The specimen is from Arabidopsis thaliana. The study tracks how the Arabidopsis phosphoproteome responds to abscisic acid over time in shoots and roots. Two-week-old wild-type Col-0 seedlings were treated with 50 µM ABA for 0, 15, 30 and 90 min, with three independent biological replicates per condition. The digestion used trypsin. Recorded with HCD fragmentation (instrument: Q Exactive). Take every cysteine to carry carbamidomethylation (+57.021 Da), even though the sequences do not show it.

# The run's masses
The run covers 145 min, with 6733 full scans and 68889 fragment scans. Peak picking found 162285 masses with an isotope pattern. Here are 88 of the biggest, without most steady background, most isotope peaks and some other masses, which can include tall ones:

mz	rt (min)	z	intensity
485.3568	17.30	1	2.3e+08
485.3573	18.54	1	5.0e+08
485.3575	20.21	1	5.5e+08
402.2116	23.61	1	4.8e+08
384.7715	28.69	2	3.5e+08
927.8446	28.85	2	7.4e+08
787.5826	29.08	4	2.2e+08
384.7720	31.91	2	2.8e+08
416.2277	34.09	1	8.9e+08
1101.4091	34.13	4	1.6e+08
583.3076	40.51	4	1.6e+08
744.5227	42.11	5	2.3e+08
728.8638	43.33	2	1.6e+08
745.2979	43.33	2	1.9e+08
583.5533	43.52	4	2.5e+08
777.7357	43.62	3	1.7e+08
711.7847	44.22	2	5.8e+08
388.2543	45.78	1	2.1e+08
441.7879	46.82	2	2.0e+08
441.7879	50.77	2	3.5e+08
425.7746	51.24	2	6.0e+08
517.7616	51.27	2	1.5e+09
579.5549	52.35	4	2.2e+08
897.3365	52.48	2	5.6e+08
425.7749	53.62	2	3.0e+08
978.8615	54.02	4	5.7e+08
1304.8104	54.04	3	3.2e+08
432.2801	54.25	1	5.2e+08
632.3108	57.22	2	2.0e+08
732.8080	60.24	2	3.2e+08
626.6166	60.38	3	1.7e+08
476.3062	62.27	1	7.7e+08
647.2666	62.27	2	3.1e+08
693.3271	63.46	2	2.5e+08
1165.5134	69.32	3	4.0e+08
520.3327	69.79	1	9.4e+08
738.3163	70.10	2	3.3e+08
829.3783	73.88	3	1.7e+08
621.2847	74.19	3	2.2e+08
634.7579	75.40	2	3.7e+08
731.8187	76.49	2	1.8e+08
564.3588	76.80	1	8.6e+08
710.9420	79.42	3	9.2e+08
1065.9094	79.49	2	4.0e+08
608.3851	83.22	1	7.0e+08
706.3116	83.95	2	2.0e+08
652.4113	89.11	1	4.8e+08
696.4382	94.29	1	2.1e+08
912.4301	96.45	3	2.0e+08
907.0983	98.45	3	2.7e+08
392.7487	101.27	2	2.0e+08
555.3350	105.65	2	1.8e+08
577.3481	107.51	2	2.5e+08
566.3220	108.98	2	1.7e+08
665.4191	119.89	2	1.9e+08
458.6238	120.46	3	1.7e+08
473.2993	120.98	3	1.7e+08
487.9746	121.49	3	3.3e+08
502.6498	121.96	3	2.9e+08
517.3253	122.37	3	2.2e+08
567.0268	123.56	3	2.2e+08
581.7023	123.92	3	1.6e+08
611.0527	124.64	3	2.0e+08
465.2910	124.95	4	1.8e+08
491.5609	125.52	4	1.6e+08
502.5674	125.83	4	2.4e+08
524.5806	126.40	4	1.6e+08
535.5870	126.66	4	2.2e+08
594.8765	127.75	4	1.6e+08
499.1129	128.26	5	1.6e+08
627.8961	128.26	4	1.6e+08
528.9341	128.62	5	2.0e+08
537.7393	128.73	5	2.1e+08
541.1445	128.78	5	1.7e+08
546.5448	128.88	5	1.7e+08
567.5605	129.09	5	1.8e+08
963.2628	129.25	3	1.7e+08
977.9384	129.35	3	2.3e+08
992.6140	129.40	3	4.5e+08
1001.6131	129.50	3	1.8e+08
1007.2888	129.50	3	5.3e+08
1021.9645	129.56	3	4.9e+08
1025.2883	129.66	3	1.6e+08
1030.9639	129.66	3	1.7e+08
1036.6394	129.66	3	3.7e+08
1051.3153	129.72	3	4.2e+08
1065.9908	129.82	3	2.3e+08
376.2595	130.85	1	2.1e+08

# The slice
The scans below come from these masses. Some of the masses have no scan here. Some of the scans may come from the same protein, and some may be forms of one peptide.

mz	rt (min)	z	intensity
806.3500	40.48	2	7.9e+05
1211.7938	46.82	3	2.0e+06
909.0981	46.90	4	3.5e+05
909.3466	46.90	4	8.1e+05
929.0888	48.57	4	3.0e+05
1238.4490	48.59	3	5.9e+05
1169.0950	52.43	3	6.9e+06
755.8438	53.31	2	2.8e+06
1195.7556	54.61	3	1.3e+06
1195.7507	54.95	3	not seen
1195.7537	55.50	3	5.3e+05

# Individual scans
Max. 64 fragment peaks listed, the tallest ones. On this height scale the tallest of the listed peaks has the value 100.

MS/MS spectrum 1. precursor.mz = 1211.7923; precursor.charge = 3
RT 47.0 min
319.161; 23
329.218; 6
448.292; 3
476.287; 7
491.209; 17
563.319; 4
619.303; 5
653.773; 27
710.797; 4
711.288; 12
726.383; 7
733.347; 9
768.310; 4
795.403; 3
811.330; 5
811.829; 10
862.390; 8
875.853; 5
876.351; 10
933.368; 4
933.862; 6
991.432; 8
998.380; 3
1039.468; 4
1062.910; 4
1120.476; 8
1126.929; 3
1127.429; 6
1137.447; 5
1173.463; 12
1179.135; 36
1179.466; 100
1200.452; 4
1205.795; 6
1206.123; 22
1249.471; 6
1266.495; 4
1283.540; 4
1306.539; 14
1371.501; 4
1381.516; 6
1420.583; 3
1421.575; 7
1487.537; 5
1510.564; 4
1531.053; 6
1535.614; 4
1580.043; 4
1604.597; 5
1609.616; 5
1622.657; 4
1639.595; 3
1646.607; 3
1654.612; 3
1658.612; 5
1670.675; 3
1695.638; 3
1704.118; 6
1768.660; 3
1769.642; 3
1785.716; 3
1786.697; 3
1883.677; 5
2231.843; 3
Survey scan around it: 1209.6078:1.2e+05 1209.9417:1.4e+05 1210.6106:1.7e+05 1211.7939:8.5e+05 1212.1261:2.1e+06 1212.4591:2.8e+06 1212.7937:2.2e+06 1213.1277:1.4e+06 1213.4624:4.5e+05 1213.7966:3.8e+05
Peak labels:
mz,ion
319.161,y3+ +GDK
491.209,y5+ +GD
619.303,y6+ +K
733.347,y7+ +N
862.390,y8+ +E
991.432,y9+ +E
1120.476,y10+ +E
1306.539,y12+ +GE
653.773,y12++
1420.583,y13+ +N
710.797,y13++
811.330,y15++ +SN
875.853,y16++ +E
933.368,y17++ +D
1126.929,y20++ +EEE
329.218,b3+ +KVT
476.287,b4+ +F
563.319,b5+ +S
726.383,b6+ +Y
1137.447,b9+ +S[+79.9663]ED
1266.495,b10+ +E
1381.516,b11+ +D
1510.564,b12+ +E
1639.595,b13+ +E
1768.660,b14+ +E
1883.677,b15+ +D
1654.612,y29-H3PO4++
795.403,b7-H3PO4+
876.351,b7-NH3+
1039.468,b9-H3PO4+
1249.471,b10-NH3+
1283.540,b11-H3PO4+
1670.675,b14-H3PO4+
448.292,a4+
1179.135,parent-H3PO4+++
1205.795,parent-H2O+++
1206.123,parent-NH3+++
933.862,y17++ iso1
1127.429,y20++ iso1
1179.466,parent-H3PO4+++ iso1
Candidates:
1. KVTFSYS[+79.9663]EDEDEEEDESNNGEEEENKGDGDK - almost certain

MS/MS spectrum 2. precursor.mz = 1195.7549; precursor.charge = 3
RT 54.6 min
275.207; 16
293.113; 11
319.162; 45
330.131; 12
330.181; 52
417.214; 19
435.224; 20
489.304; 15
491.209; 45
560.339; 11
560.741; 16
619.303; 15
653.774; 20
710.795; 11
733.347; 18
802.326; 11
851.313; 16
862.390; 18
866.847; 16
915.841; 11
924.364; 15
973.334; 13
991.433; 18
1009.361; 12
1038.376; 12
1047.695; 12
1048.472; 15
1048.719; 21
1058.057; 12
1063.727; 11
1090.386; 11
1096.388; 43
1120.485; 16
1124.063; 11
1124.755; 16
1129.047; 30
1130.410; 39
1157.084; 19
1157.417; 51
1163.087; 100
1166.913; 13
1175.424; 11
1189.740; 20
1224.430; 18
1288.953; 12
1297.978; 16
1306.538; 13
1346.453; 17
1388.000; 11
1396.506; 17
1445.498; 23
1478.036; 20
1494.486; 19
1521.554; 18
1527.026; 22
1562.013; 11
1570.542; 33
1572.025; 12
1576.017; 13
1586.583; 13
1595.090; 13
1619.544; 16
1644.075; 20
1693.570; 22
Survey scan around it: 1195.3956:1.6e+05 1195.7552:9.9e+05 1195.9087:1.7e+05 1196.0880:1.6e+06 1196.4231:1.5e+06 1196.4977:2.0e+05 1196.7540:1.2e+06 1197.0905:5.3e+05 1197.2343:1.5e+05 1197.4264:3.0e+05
Relative to scan 1, the neutral mass is about 48.11 Da lighter. Shared peaks include scan 1's y6+, y7+, y8+, y9+, y10+, y12+, y12++ and y13++.
Peak labels:
mz,ion
319.162,y3+ +GDK
491.209,y5+ +GD
619.303,y6+ +K
733.347,y7+ +N
862.390,y8+ +E
991.433,y9+ +E
1120.485,y10+ +E
560.741,y10++
1306.538,y12+ +GE
653.774,y12++
710.795,y13++ +N
851.313,y15++ +S[+79.9663]N
915.841,y16++ +E
1166.913,y20++
1224.430,y21++ +D
1288.953,y22++ +E
1346.453,y23++ +D
1494.486,y25++ +S[+79.9663]E
1576.017,y26++ +Y
1619.544,y27++ +S
1129.047,y28+++ +F
435.224,b4+
1009.361,b8+
802.326,y15-H3PO4++
866.847,y16-H3PO4++
924.364,y17-H3PO4++
1445.498,y25-H3PO4++
1527.026,y26-H3PO4++
1570.542,y27-H3PO4++
1644.075,y28-H3PO4++
330.181,b3-H2O+
417.214,b4-H2O+
1163.087,parent-H3PO4+++
1189.740,parent-H2O+++
Candidates:
1. VTFSYS[+79.9663]EDEDEEEDES[+79.9663]NNGEEEENKGDGDK - highly likely

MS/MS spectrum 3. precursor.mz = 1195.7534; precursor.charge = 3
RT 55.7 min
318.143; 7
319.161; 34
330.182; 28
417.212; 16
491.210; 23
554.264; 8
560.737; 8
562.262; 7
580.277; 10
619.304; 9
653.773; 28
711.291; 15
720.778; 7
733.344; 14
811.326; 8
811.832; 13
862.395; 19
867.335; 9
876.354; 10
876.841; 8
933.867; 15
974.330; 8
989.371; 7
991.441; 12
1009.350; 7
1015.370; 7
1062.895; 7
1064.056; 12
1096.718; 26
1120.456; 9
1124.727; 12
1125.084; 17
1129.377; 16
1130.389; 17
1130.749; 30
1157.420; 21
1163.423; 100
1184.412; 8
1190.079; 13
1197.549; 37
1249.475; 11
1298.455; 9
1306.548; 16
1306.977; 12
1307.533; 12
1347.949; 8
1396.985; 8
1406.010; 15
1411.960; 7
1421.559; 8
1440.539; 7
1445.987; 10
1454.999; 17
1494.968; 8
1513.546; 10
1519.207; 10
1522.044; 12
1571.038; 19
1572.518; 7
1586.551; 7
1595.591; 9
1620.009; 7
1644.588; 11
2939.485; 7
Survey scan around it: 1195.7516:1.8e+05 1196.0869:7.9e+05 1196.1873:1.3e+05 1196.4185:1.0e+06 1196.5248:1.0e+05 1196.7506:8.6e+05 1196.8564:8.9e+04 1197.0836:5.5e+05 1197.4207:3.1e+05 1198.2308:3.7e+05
Peak labels:
mz,ion
319.161,y3+ +GDK
491.210,y5+ +GD
619.304,y6+ +K
733.344,y7+ +N
862.395,y8+ +E
991.441,y9+ +E
1120.456,y10+ +E
560.737,y10++
1306.548,y12+ +GE
653.773,y12++
811.326,y15++ +SNN
867.335,y16-NH3++
989.371,y18-NH3++
1445.987,y25-NH3++
330.182,b3-H2O+
417.212,b4-H3PO4+
580.277,b5-H3PO4+
1190.079,parent-NH3+++
811.832,y15++ iso1
Candidates:
1. VTFS[+79.9663]YS[+79.9663]EDEDEEEDESNNGEEEENKGDGDK - less likely
2. VT[+79.9663]FSYS[+79.9663]EDEDEEEDESNNGEEEENKGDGDK - less likely
3. VTFS[+79.9663]YSEDEDEEEDES[+79.9663]NNGEEEENKGDGDK - less likely
4. VTFSYS[+79.9663]EDEDEEEDES[+79.9663]NNGEEEENKGDGDK - less likely
These differ only in where the modification sits.

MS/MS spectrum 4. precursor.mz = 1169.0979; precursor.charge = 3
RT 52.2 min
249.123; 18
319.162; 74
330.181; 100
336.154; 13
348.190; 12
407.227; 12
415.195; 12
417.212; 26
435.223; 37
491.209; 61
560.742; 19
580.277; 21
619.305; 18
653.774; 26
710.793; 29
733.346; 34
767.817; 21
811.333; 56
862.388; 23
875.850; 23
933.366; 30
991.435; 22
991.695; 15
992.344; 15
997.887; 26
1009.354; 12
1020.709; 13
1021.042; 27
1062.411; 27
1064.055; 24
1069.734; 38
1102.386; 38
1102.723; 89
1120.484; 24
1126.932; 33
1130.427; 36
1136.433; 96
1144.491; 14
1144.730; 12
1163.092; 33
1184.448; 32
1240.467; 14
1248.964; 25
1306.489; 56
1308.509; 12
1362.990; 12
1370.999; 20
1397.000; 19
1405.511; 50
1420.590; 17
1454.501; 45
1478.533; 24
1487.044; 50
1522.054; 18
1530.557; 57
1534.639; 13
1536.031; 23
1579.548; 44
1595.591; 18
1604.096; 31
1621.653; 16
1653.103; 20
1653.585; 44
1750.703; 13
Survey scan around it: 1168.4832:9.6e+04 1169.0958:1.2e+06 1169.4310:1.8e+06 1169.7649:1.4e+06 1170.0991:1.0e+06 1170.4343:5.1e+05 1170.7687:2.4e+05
Against scan 2, this peptide measures about 79.97 Da lighter. The peaks in common include that scan's y6+, y7+, y8+, y9+, y10+, y10++, y12++ and y13++. Shifted by that mass, divided by the ion's charge: that scan's y15++ to 811.333, y16++ to 875.850, y20++ to 1126.932, y21++ to 1184.448, y22++ to 1248.964.
Peak labels:
mz,ion
319.162,y3+ +GDK
491.209,y5+ +GD
619.305,y6+ +K
733.346,y7+ +N
862.388,y8+ +E
991.435,y9+ +E
1120.484,y10+ +E
560.742,y10++
653.774,y12++ +GE
1420.590,y13+ +N
710.793,y13++
1534.639,y14+ +N
767.817,y14++
1621.653,y15+ +S
811.333,y15++
1750.703,y16+ +E
875.850,y16++
933.366,y17++ +D
997.887,y18++ +E
1062.411,y19++ +E
1126.932,y20++ +E
1184.448,y21++ +D
1248.964,y22++ +E
1306.489,y23++ +D
1370.999,y24++ +E
1454.501,y25++ +S[+79.9663]
1536.031,y26++ +Y
1579.548,y27++ +S
1102.386,y28+++ +F
348.190,b3+ +VTF
435.223,b4+ +S
1009.354,b8+
1405.511,y25-H3PO4++
1487.044,y26-H3PO4++
1530.557,y27-H3PO4++
1604.096,y28-H3PO4++
330.181,b3-H2O+
417.212,b4-H2O+
580.277,b5-H2O+
407.227,a4+
1136.433,parent-H3PO4+++
1163.092,parent-H2O+++
249.123,TF internal
336.154,TFS internal
415.195,NKGD internal
1102.723,y28+++ iso1
Candidates:
1. VTFSYS[+79.9663]EDEDEEEDESNNGEEEENKGDGDK - almost certain

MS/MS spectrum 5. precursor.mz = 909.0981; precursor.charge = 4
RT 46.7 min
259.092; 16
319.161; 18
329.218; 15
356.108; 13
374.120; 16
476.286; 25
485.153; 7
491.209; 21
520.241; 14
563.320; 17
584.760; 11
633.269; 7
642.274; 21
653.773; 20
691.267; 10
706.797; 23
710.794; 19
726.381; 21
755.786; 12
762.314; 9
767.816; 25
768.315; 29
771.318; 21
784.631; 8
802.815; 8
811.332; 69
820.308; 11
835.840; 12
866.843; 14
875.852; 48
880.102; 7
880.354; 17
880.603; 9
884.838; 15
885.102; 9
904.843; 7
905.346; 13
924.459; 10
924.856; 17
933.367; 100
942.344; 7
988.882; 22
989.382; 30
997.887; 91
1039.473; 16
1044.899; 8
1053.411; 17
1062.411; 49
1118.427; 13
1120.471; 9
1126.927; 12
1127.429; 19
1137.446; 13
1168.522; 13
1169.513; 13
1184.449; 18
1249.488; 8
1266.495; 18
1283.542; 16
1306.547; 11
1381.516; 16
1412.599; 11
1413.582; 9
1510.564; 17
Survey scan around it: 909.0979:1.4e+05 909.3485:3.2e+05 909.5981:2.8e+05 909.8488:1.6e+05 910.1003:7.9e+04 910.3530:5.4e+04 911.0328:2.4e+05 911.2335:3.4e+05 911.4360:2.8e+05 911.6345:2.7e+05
The same neutral mass as scan 1, in a different charge state and at about the same time. Recurring here: that scan's y10+, y12+, y12++, y13++, y15++, y16++, y17++ and y20++.
Peak labels:
mz,ion
319.161,y3+ +GDK
491.209,y5+ +GD
1120.471,y10+
1306.547,y12+ +GE
653.773,y12++
710.794,y13++ +N
767.816,y14++ +N
811.332,y15++ +S
875.852,y16++ +E
933.367,y17++ +D
997.887,y18++ +E
1062.411,y19++ +E
1126.927,y20++ +E
1184.449,y21++ +D
329.218,b3+ +KVT
476.286,b4+ +F
563.320,b5+ +S
726.381,b6+ +Y
1137.446,b9+ +S[+79.9663]ED
1266.495,b10+ +E
1381.516,b11+ +D
691.267,b11++
1510.564,b12+ +E
755.786,b12++
820.308,b13++ +E
942.344,b15++ +ED
802.815,y15-NH3++
866.843,y16-H2O++
924.856,y17-NH3++
988.882,y18-H2O++
989.382,y18-NH3++
1053.411,y19-H2O++
1118.427,y20-NH3++
1039.473,b9-H3PO4+
520.241,b9-H3PO4++
1168.522,b10-H3PO4+
584.760,b10-H3PO4++
1283.542,b11-H3PO4+
642.274,b11-H3PO4++
1412.599,b12-H3PO4+
706.797,b12-H3PO4++
771.318,b13-H3PO4++
835.840,b14-H3PO4++
904.843,parent-NH3++++
259.092,EE internal
356.108,EDE-H2O internal
374.120,EDE internal
768.315,y14++ iso1
1127.429,y20++ iso1
Candidates:
1. KVTFSYS[+79.9663]EDEDEEEDESNNGEEEENKGDGDK - almost certain

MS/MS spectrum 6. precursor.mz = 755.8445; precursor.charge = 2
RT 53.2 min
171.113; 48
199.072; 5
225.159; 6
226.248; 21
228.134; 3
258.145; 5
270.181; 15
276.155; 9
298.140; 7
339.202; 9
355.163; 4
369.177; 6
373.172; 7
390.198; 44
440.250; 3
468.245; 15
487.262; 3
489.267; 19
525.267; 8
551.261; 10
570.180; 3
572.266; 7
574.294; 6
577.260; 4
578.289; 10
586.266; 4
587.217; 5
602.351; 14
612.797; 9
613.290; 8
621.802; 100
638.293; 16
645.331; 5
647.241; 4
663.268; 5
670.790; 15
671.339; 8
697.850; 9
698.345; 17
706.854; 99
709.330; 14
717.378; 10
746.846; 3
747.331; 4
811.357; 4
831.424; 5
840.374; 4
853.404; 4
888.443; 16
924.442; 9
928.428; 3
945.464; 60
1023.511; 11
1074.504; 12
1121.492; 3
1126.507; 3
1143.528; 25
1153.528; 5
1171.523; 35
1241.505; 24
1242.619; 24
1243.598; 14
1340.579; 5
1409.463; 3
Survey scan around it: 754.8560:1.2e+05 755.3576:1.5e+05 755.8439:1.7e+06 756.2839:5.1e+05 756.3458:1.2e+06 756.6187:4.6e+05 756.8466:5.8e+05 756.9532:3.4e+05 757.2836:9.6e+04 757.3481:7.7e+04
Peak labels:
mz,ion
276.155,y2+ +EK
390.198,y3+ +N
489.267,y4+ +V
602.351,y5+ +L
717.378,y6+ +D
831.424,y7+ +N
888.443,y8+ +G
945.464,y9+ +G
1074.504,y10+ +E
1241.505,y11+ +S[+79.9663]
1340.579,y12+ +V
670.790,y12++
171.113,b2+ +AV
270.181,b3+ +V
1121.492,b11+
258.145,y2-H2O+
373.172,y3-NH3+
928.428,y9-NH3+
1143.528,y11-H3PO4+
572.266,y11-H3PO4++
621.802,y12-H3PO4++
671.339,y13-H3PO4++
339.202,b4-H3PO4+
468.245,b5-H3PO4+
525.267,b6-H3PO4+
811.357,b9-H3PO4+
924.442,b10-H3PO4+
1023.511,b11-H3PO4+
706.854,parent-H3PO4++
747.331,parent-NH3++
Candidates:
1. AVVS[+79.9663]EGGNDLVNEK - almost certain

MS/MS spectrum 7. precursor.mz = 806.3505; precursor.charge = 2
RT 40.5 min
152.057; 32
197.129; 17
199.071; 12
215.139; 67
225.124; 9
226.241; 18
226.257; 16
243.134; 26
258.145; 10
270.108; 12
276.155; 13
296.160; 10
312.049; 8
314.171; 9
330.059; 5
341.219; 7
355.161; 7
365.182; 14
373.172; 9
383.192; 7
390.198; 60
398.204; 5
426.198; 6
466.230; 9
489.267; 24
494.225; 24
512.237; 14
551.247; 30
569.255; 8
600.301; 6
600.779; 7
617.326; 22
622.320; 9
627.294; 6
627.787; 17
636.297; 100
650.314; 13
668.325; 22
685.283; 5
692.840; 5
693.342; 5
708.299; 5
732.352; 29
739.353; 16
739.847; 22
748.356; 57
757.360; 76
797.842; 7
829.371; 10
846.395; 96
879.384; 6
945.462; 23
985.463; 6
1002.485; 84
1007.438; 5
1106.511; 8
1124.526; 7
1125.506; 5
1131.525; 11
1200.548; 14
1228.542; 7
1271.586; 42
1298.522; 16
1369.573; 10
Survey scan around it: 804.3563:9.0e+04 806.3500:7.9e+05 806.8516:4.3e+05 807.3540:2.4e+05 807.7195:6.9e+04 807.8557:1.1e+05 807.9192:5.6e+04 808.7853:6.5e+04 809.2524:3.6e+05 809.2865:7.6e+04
Peak labels:
mz,ion
276.155,y2+ +EK
390.198,y3+ +N
489.267,y4+ +V
617.326,y5+ +Q
732.352,y6+ +D
846.395,y7+ +N
945.462,y8+ +V
1002.485,y9+ +G
1131.525,y10+ +E
1298.522,y11+ +S[+79.9663]
1369.573,y12+ +A
685.283,y12++
243.134,b2+ +EI
314.171,b3+ +A
258.145,y2-H2O+
373.172,y3-NH3+
600.301,y5-NH3+
829.371,y7-NH3+
985.463,y9-NH3+
1200.548,y11-H3PO4+
600.779,y11-H3PO4++
1271.586,y12-H3PO4+
636.297,y12-H3PO4++
692.840,y13-H3PO4++
225.124,b2-H2O+
296.160,b3-H2O+
383.192,b4-H3PO4+
512.237,b5-H3PO4+
569.255,b6-H3PO4+
668.325,b7-H3PO4+
1124.526,b11-H3PO4+
215.139,a2+
757.360,parent-H3PO4++
797.842,parent-NH3++
693.342,y13-H3PO4++ iso1
Candidates:
1. EIAS[+79.9663]EGVNDQVNEK - almost certain

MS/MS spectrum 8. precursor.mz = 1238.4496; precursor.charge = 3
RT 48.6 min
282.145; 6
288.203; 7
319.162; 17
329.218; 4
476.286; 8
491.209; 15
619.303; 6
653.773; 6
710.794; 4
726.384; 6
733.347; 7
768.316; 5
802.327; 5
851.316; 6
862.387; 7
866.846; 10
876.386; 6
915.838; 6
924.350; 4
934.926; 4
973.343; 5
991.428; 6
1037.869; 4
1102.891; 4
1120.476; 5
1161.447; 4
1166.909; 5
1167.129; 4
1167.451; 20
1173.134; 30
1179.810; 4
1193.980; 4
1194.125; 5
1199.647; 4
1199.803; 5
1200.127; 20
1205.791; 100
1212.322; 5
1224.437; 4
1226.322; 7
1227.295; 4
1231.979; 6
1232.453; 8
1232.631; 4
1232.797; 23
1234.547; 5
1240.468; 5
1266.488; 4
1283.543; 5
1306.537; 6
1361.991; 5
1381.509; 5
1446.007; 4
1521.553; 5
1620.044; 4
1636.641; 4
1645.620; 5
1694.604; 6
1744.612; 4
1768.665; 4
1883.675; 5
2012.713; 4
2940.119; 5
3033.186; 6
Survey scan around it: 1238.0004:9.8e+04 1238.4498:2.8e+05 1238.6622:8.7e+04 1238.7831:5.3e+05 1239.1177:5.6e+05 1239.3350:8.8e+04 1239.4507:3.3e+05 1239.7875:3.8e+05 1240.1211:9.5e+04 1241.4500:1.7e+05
Against scan 5, the neutral mass is about 79.96 Da heavier. Recurring here: scan 5's b10+, b11+, y3+, y5+, y10+, y12+, y12++ and y13++. Shifted by that mass, divided by the ion's charge: scan 5's y15++ to 851.316, y16++ to 915.838, y17++ to 973.343, y18++ to 1037.869, y20++ to 1166.909.
Peak labels:
mz,ion
319.162,y3+ +GDK
491.209,y5+ +GD
619.303,y6+ +K
733.347,y7+ +N
862.387,y8+ +E
991.428,y9+ +E
1120.476,y10+ +E
1306.537,y12+ +GE
653.773,y12++
710.794,y13++ +N
851.316,y15++ +S[+79.9663]N
915.838,y16++ +E
973.343,y17++ +D
1037.869,y18++ +E
1166.909,y20++ +EE
1224.437,y21++ +D
329.218,b3+ +KVT
476.286,b4+ +F
726.384,b6+ +SY
1266.488,b10+
1381.509,b11+ +D
1883.675,b15+
2012.713,b16+ +E
802.327,y15-H3PO4++
866.846,y16-H3PO4++
1361.991,y24-H3PO4++
1694.604,y29-H3PO4++
1283.543,b11-H3PO4+
1205.791,parent-H3PO4+++
1232.453,parent-H2O+++
1232.797,parent-H2O+++ iso1
Candidates:
1. KVTFSYS[+79.9663]EDEDEEEDES[+79.9663]NNGEEEENKGDGDK - highly likely
2. KVTFS[+79.9663]YSEDEDEEEDES[+79.9663]NNGEEEENKGDGDK - less likely
These differ only in where the modification sits.

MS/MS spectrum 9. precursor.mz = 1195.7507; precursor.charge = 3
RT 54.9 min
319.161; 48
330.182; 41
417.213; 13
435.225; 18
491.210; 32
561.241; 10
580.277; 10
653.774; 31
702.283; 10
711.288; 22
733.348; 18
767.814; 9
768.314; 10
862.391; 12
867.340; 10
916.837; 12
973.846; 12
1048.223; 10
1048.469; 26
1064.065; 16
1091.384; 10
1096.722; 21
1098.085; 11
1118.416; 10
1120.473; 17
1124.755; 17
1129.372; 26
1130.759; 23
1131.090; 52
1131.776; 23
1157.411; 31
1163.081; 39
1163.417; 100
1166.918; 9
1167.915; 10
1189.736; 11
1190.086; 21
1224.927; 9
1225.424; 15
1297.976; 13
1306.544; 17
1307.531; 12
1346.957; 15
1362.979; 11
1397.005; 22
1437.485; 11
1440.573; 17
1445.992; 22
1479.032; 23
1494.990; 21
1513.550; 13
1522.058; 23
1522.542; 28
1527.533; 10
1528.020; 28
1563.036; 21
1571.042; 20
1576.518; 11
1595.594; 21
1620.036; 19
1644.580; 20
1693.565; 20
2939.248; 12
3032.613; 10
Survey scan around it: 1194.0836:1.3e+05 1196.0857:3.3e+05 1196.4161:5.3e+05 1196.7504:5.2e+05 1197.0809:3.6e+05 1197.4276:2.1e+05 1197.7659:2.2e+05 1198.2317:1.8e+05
The same precursor as scan 2 and at about the same time. The peaks in common include that scan's y3+, y5+, y7+, y8+, y10+, y12+, y12++ and y20++.
Peak labels:
mz,ion
319.161,y3+ +GDK
491.210,y5+ +GD
733.348,y7+ +NK
862.391,y8+ +E
1120.473,y10+ +EE
1306.544,y12+ +GE
653.774,y12++
767.814,y14++ +NN
1166.918,y20++
435.225,b4+
702.283,y13-NH3++
330.182,b3-H2O+
417.213,b4-H2O+
580.277,b5-H2O+
1527.533,b26-H3PO4++
1190.086,parent-NH3+++
768.314,y14++ iso1
Candidates:
1. VTFSYS[+79.9663]EDEDEEEDES[+79.9663]NNGEEEENKGDGDK - more likely than not
2. VTFS[+79.9663]YSEDEDEEEDES[+79.9663]NNGEEEENKGDGDK - less likely
These differ only in where the modification sits.

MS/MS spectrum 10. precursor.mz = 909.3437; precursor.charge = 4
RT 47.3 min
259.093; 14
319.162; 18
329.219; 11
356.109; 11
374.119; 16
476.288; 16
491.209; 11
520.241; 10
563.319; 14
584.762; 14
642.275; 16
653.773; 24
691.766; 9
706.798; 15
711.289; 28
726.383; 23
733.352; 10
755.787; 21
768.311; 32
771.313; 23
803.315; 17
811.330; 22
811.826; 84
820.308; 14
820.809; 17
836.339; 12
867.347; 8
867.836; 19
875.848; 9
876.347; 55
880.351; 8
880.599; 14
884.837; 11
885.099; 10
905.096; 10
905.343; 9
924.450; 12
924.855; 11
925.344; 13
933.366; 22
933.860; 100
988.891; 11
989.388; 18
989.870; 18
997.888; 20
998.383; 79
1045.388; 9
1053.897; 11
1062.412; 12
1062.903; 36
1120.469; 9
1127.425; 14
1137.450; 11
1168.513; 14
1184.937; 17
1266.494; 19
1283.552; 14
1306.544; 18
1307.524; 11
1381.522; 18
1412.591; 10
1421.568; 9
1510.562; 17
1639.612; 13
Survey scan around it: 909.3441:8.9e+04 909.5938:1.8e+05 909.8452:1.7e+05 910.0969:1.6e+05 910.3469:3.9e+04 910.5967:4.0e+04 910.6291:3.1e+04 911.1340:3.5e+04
Relative to scan 5, this peptide measures about 0.98 Da heavier. The peaks in common include that scan's b12+, b12++, b13++, y3+, y5+, y10+, y12+ and y12++. Shifted by that mass, divided by the ion's charge: that scan's y13++ to 711.289, y14++ to 768.311, y15++ to 811.826, y16++ to 876.347, y17++ to 933.860.
Peak labels:
mz,ion
319.162,y3+ +GDK
491.209,y5+ +GD
733.352,y7+ +NK
1120.469,y10+ +EEE
1306.544,y12+ +GE
653.773,y12++
1421.568,y13+ +N[+0.9840]
711.289,y13++
768.311,y14++ +N
811.826,y15++ +S
876.347,y16++ +E
933.860,y17++ +D
998.383,y18++ +E
1062.903,y19++ +E
1127.425,y20++ +E
1184.937,y21++ +D
329.219,b3+ +KVT
476.288,b4+ +F
563.319,b5+ +S
726.383,b6+ +Y
1137.450,b9+ +S[+79.9663]ED
1266.494,b10+ +E
1381.522,b11+ +D
1510.562,b12+ +E
755.787,b12++
1639.612,b13+ +E
820.308,b13++
803.315,y15-NH3++
867.347,y16-H2O++
867.836,y16-NH3++
924.855,y17-H2O++
925.344,y17-NH3++
989.870,y18-NH3++
1053.897,y19-H2O++
924.450,b8-H3PO4+
520.241,b9-H3PO4++
1168.513,b10-H3PO4+
584.762,b10-H3PO4++
1283.552,b11-H3PO4+
642.275,b11-H3PO4++
1412.591,b12-H3PO4+
706.798,b12-H3PO4++
771.313,b13-H3PO4++
905.096,parent-NH3++++
259.093,EE internal
356.109,EDE-H2O internal
374.119,EDE internal
820.809,b13++ iso1
905.343,parent-NH3++++ iso1
Candidates:
1. KVTFSYS[+79.9663]EDEDEEEDESNN[+0.9840]GEEEENKGDGDK - highly likely

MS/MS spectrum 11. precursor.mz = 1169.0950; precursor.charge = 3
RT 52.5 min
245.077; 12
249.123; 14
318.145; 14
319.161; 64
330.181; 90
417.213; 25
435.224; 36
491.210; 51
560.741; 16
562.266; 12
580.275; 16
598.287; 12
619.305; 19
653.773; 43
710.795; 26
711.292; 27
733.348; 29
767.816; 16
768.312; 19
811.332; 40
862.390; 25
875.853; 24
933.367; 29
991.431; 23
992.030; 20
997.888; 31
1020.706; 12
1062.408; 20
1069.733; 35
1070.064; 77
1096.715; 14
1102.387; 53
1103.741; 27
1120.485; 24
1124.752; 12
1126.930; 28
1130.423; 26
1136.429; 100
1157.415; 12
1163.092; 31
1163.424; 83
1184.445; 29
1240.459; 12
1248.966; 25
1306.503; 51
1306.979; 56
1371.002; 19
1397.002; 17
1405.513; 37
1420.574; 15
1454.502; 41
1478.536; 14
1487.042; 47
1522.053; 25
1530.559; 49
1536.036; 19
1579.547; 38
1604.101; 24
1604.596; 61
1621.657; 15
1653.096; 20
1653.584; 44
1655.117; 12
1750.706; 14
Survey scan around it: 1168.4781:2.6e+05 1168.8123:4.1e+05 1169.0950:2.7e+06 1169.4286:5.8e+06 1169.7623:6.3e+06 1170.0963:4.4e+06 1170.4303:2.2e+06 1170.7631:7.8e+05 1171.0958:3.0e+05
Same precursor as scan 4 and at about the same time. Recurring here: scan 4's y20++, y21++, y22++, y24++, y25++, y26++, y27++ and y28+++.
Peak labels:
mz,ion
319.161,y3+ +GDK
491.210,y5+ +GD
619.305,y6+ +K
733.348,y7+ +N
862.390,y8+ +E
991.431,y9+ +E
1120.485,y10+ +E
560.741,y10++
653.773,y12++ +GE
1420.574,y13+ +N
710.795,y13++
767.816,y14++ +N
1621.657,y15+ +S
811.332,y15++
1750.706,y16+ +E
875.853,y16++
933.367,y17++ +D
997.888,y18++ +E
1062.408,y19++ +E
1126.930,y20++ +E
1184.445,y21++ +D
1248.966,y22++ +E
1371.002,y24++ +ED
1454.502,y25++ +S[+79.9663]
1536.036,y26++ +Y
1579.547,y27++ +S
1653.096,y28++ +F
1102.387,y28+++
435.224,b4+
598.287,b5+ +Y
1240.459,y22-NH3++
1405.513,y25-H3PO4++
1487.042,y26-H3PO4++
1530.559,y27-H3PO4++
1604.101,y28-H3PO4++
330.181,b3-H2O+
417.213,b4-H2O+
580.275,b5-H2O+
1136.429,parent-H3PO4+++
1163.092,parent-H2O+++
1163.424,parent-NH3+++
245.077,ED internal
249.123,TF internal
711.292,y13++ iso1
768.312,y14++ iso1
1604.596,y28-H3PO4++ iso1
1653.584,y28++ iso1
Candidates:
1. VTFSYS[+79.9663]EDEDEEEDESNNGEEEENKGDGDK - almost certain

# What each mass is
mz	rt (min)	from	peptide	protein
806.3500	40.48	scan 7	EIAS[+79.9663]EGVNDQVNEK	At5g12410 (Q94CK1)
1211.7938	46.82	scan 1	KVTFSYS[+79.9663]EDEDEEEDESNNGEEEENKGDGDK	At5g12410 (Q94CK1)
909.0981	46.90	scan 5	KVTFSYS[+79.9663]EDEDEEEDESNNGEEEENKGDGDK	At5g12410 (Q94CK1)
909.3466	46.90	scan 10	KVTFSYS[+79.9663]EDEDEEEDESNN[+0.9840]GEEEENKGDGDK	At5g12410 (Q94CK1)
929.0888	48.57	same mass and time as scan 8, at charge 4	KVTFSYS[+79.9663]EDEDEEEDES[+79.9663]NNGEEEENKGDGDK (site uncertain)	At5g12410 (Q94CK1)
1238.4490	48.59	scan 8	KVTFSYS[+79.9663]EDEDEEEDES[+79.9663]NNGEEEENKGDGDK (site uncertain)	At5g12410 (Q94CK1)
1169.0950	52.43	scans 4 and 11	VTFSYS[+79.9663]EDEDEEEDESNNGEEEENKGDGDK	At5g12410 (Q94CK1)
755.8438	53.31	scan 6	AVVS[+79.9663]EGGNDLVNEK	At5g12410 (Q94CK1)
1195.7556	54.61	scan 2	VTFSYS[+79.9663]EDEDEEEDES[+79.9663]NNGEEEENKGDGDK	At5g12410 (Q94CK1)
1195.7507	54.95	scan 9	VTFSYS[+79.9663]EDEDEEEDES[+79.9663]NNGEEEENKGDGDK (uncertain)	At5g12410 (Q94CK1), if the peptide is right
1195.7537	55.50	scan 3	VTFS[+79.9663]YS[+79.9663]EDEDEEEDESNNGEEEENKGDGDK (only a guess)	At5g12410 (Q94CK1), if the peptide is right

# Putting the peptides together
- Scans 1, 2, 4, 5, 6, 7, 8, 10 and 11: 4 peptides of At5g12410 (At5g12410, Q94CK1). These scans cover residues 83-141 of its 376 residues. Scans 3 and 9 may belong here too.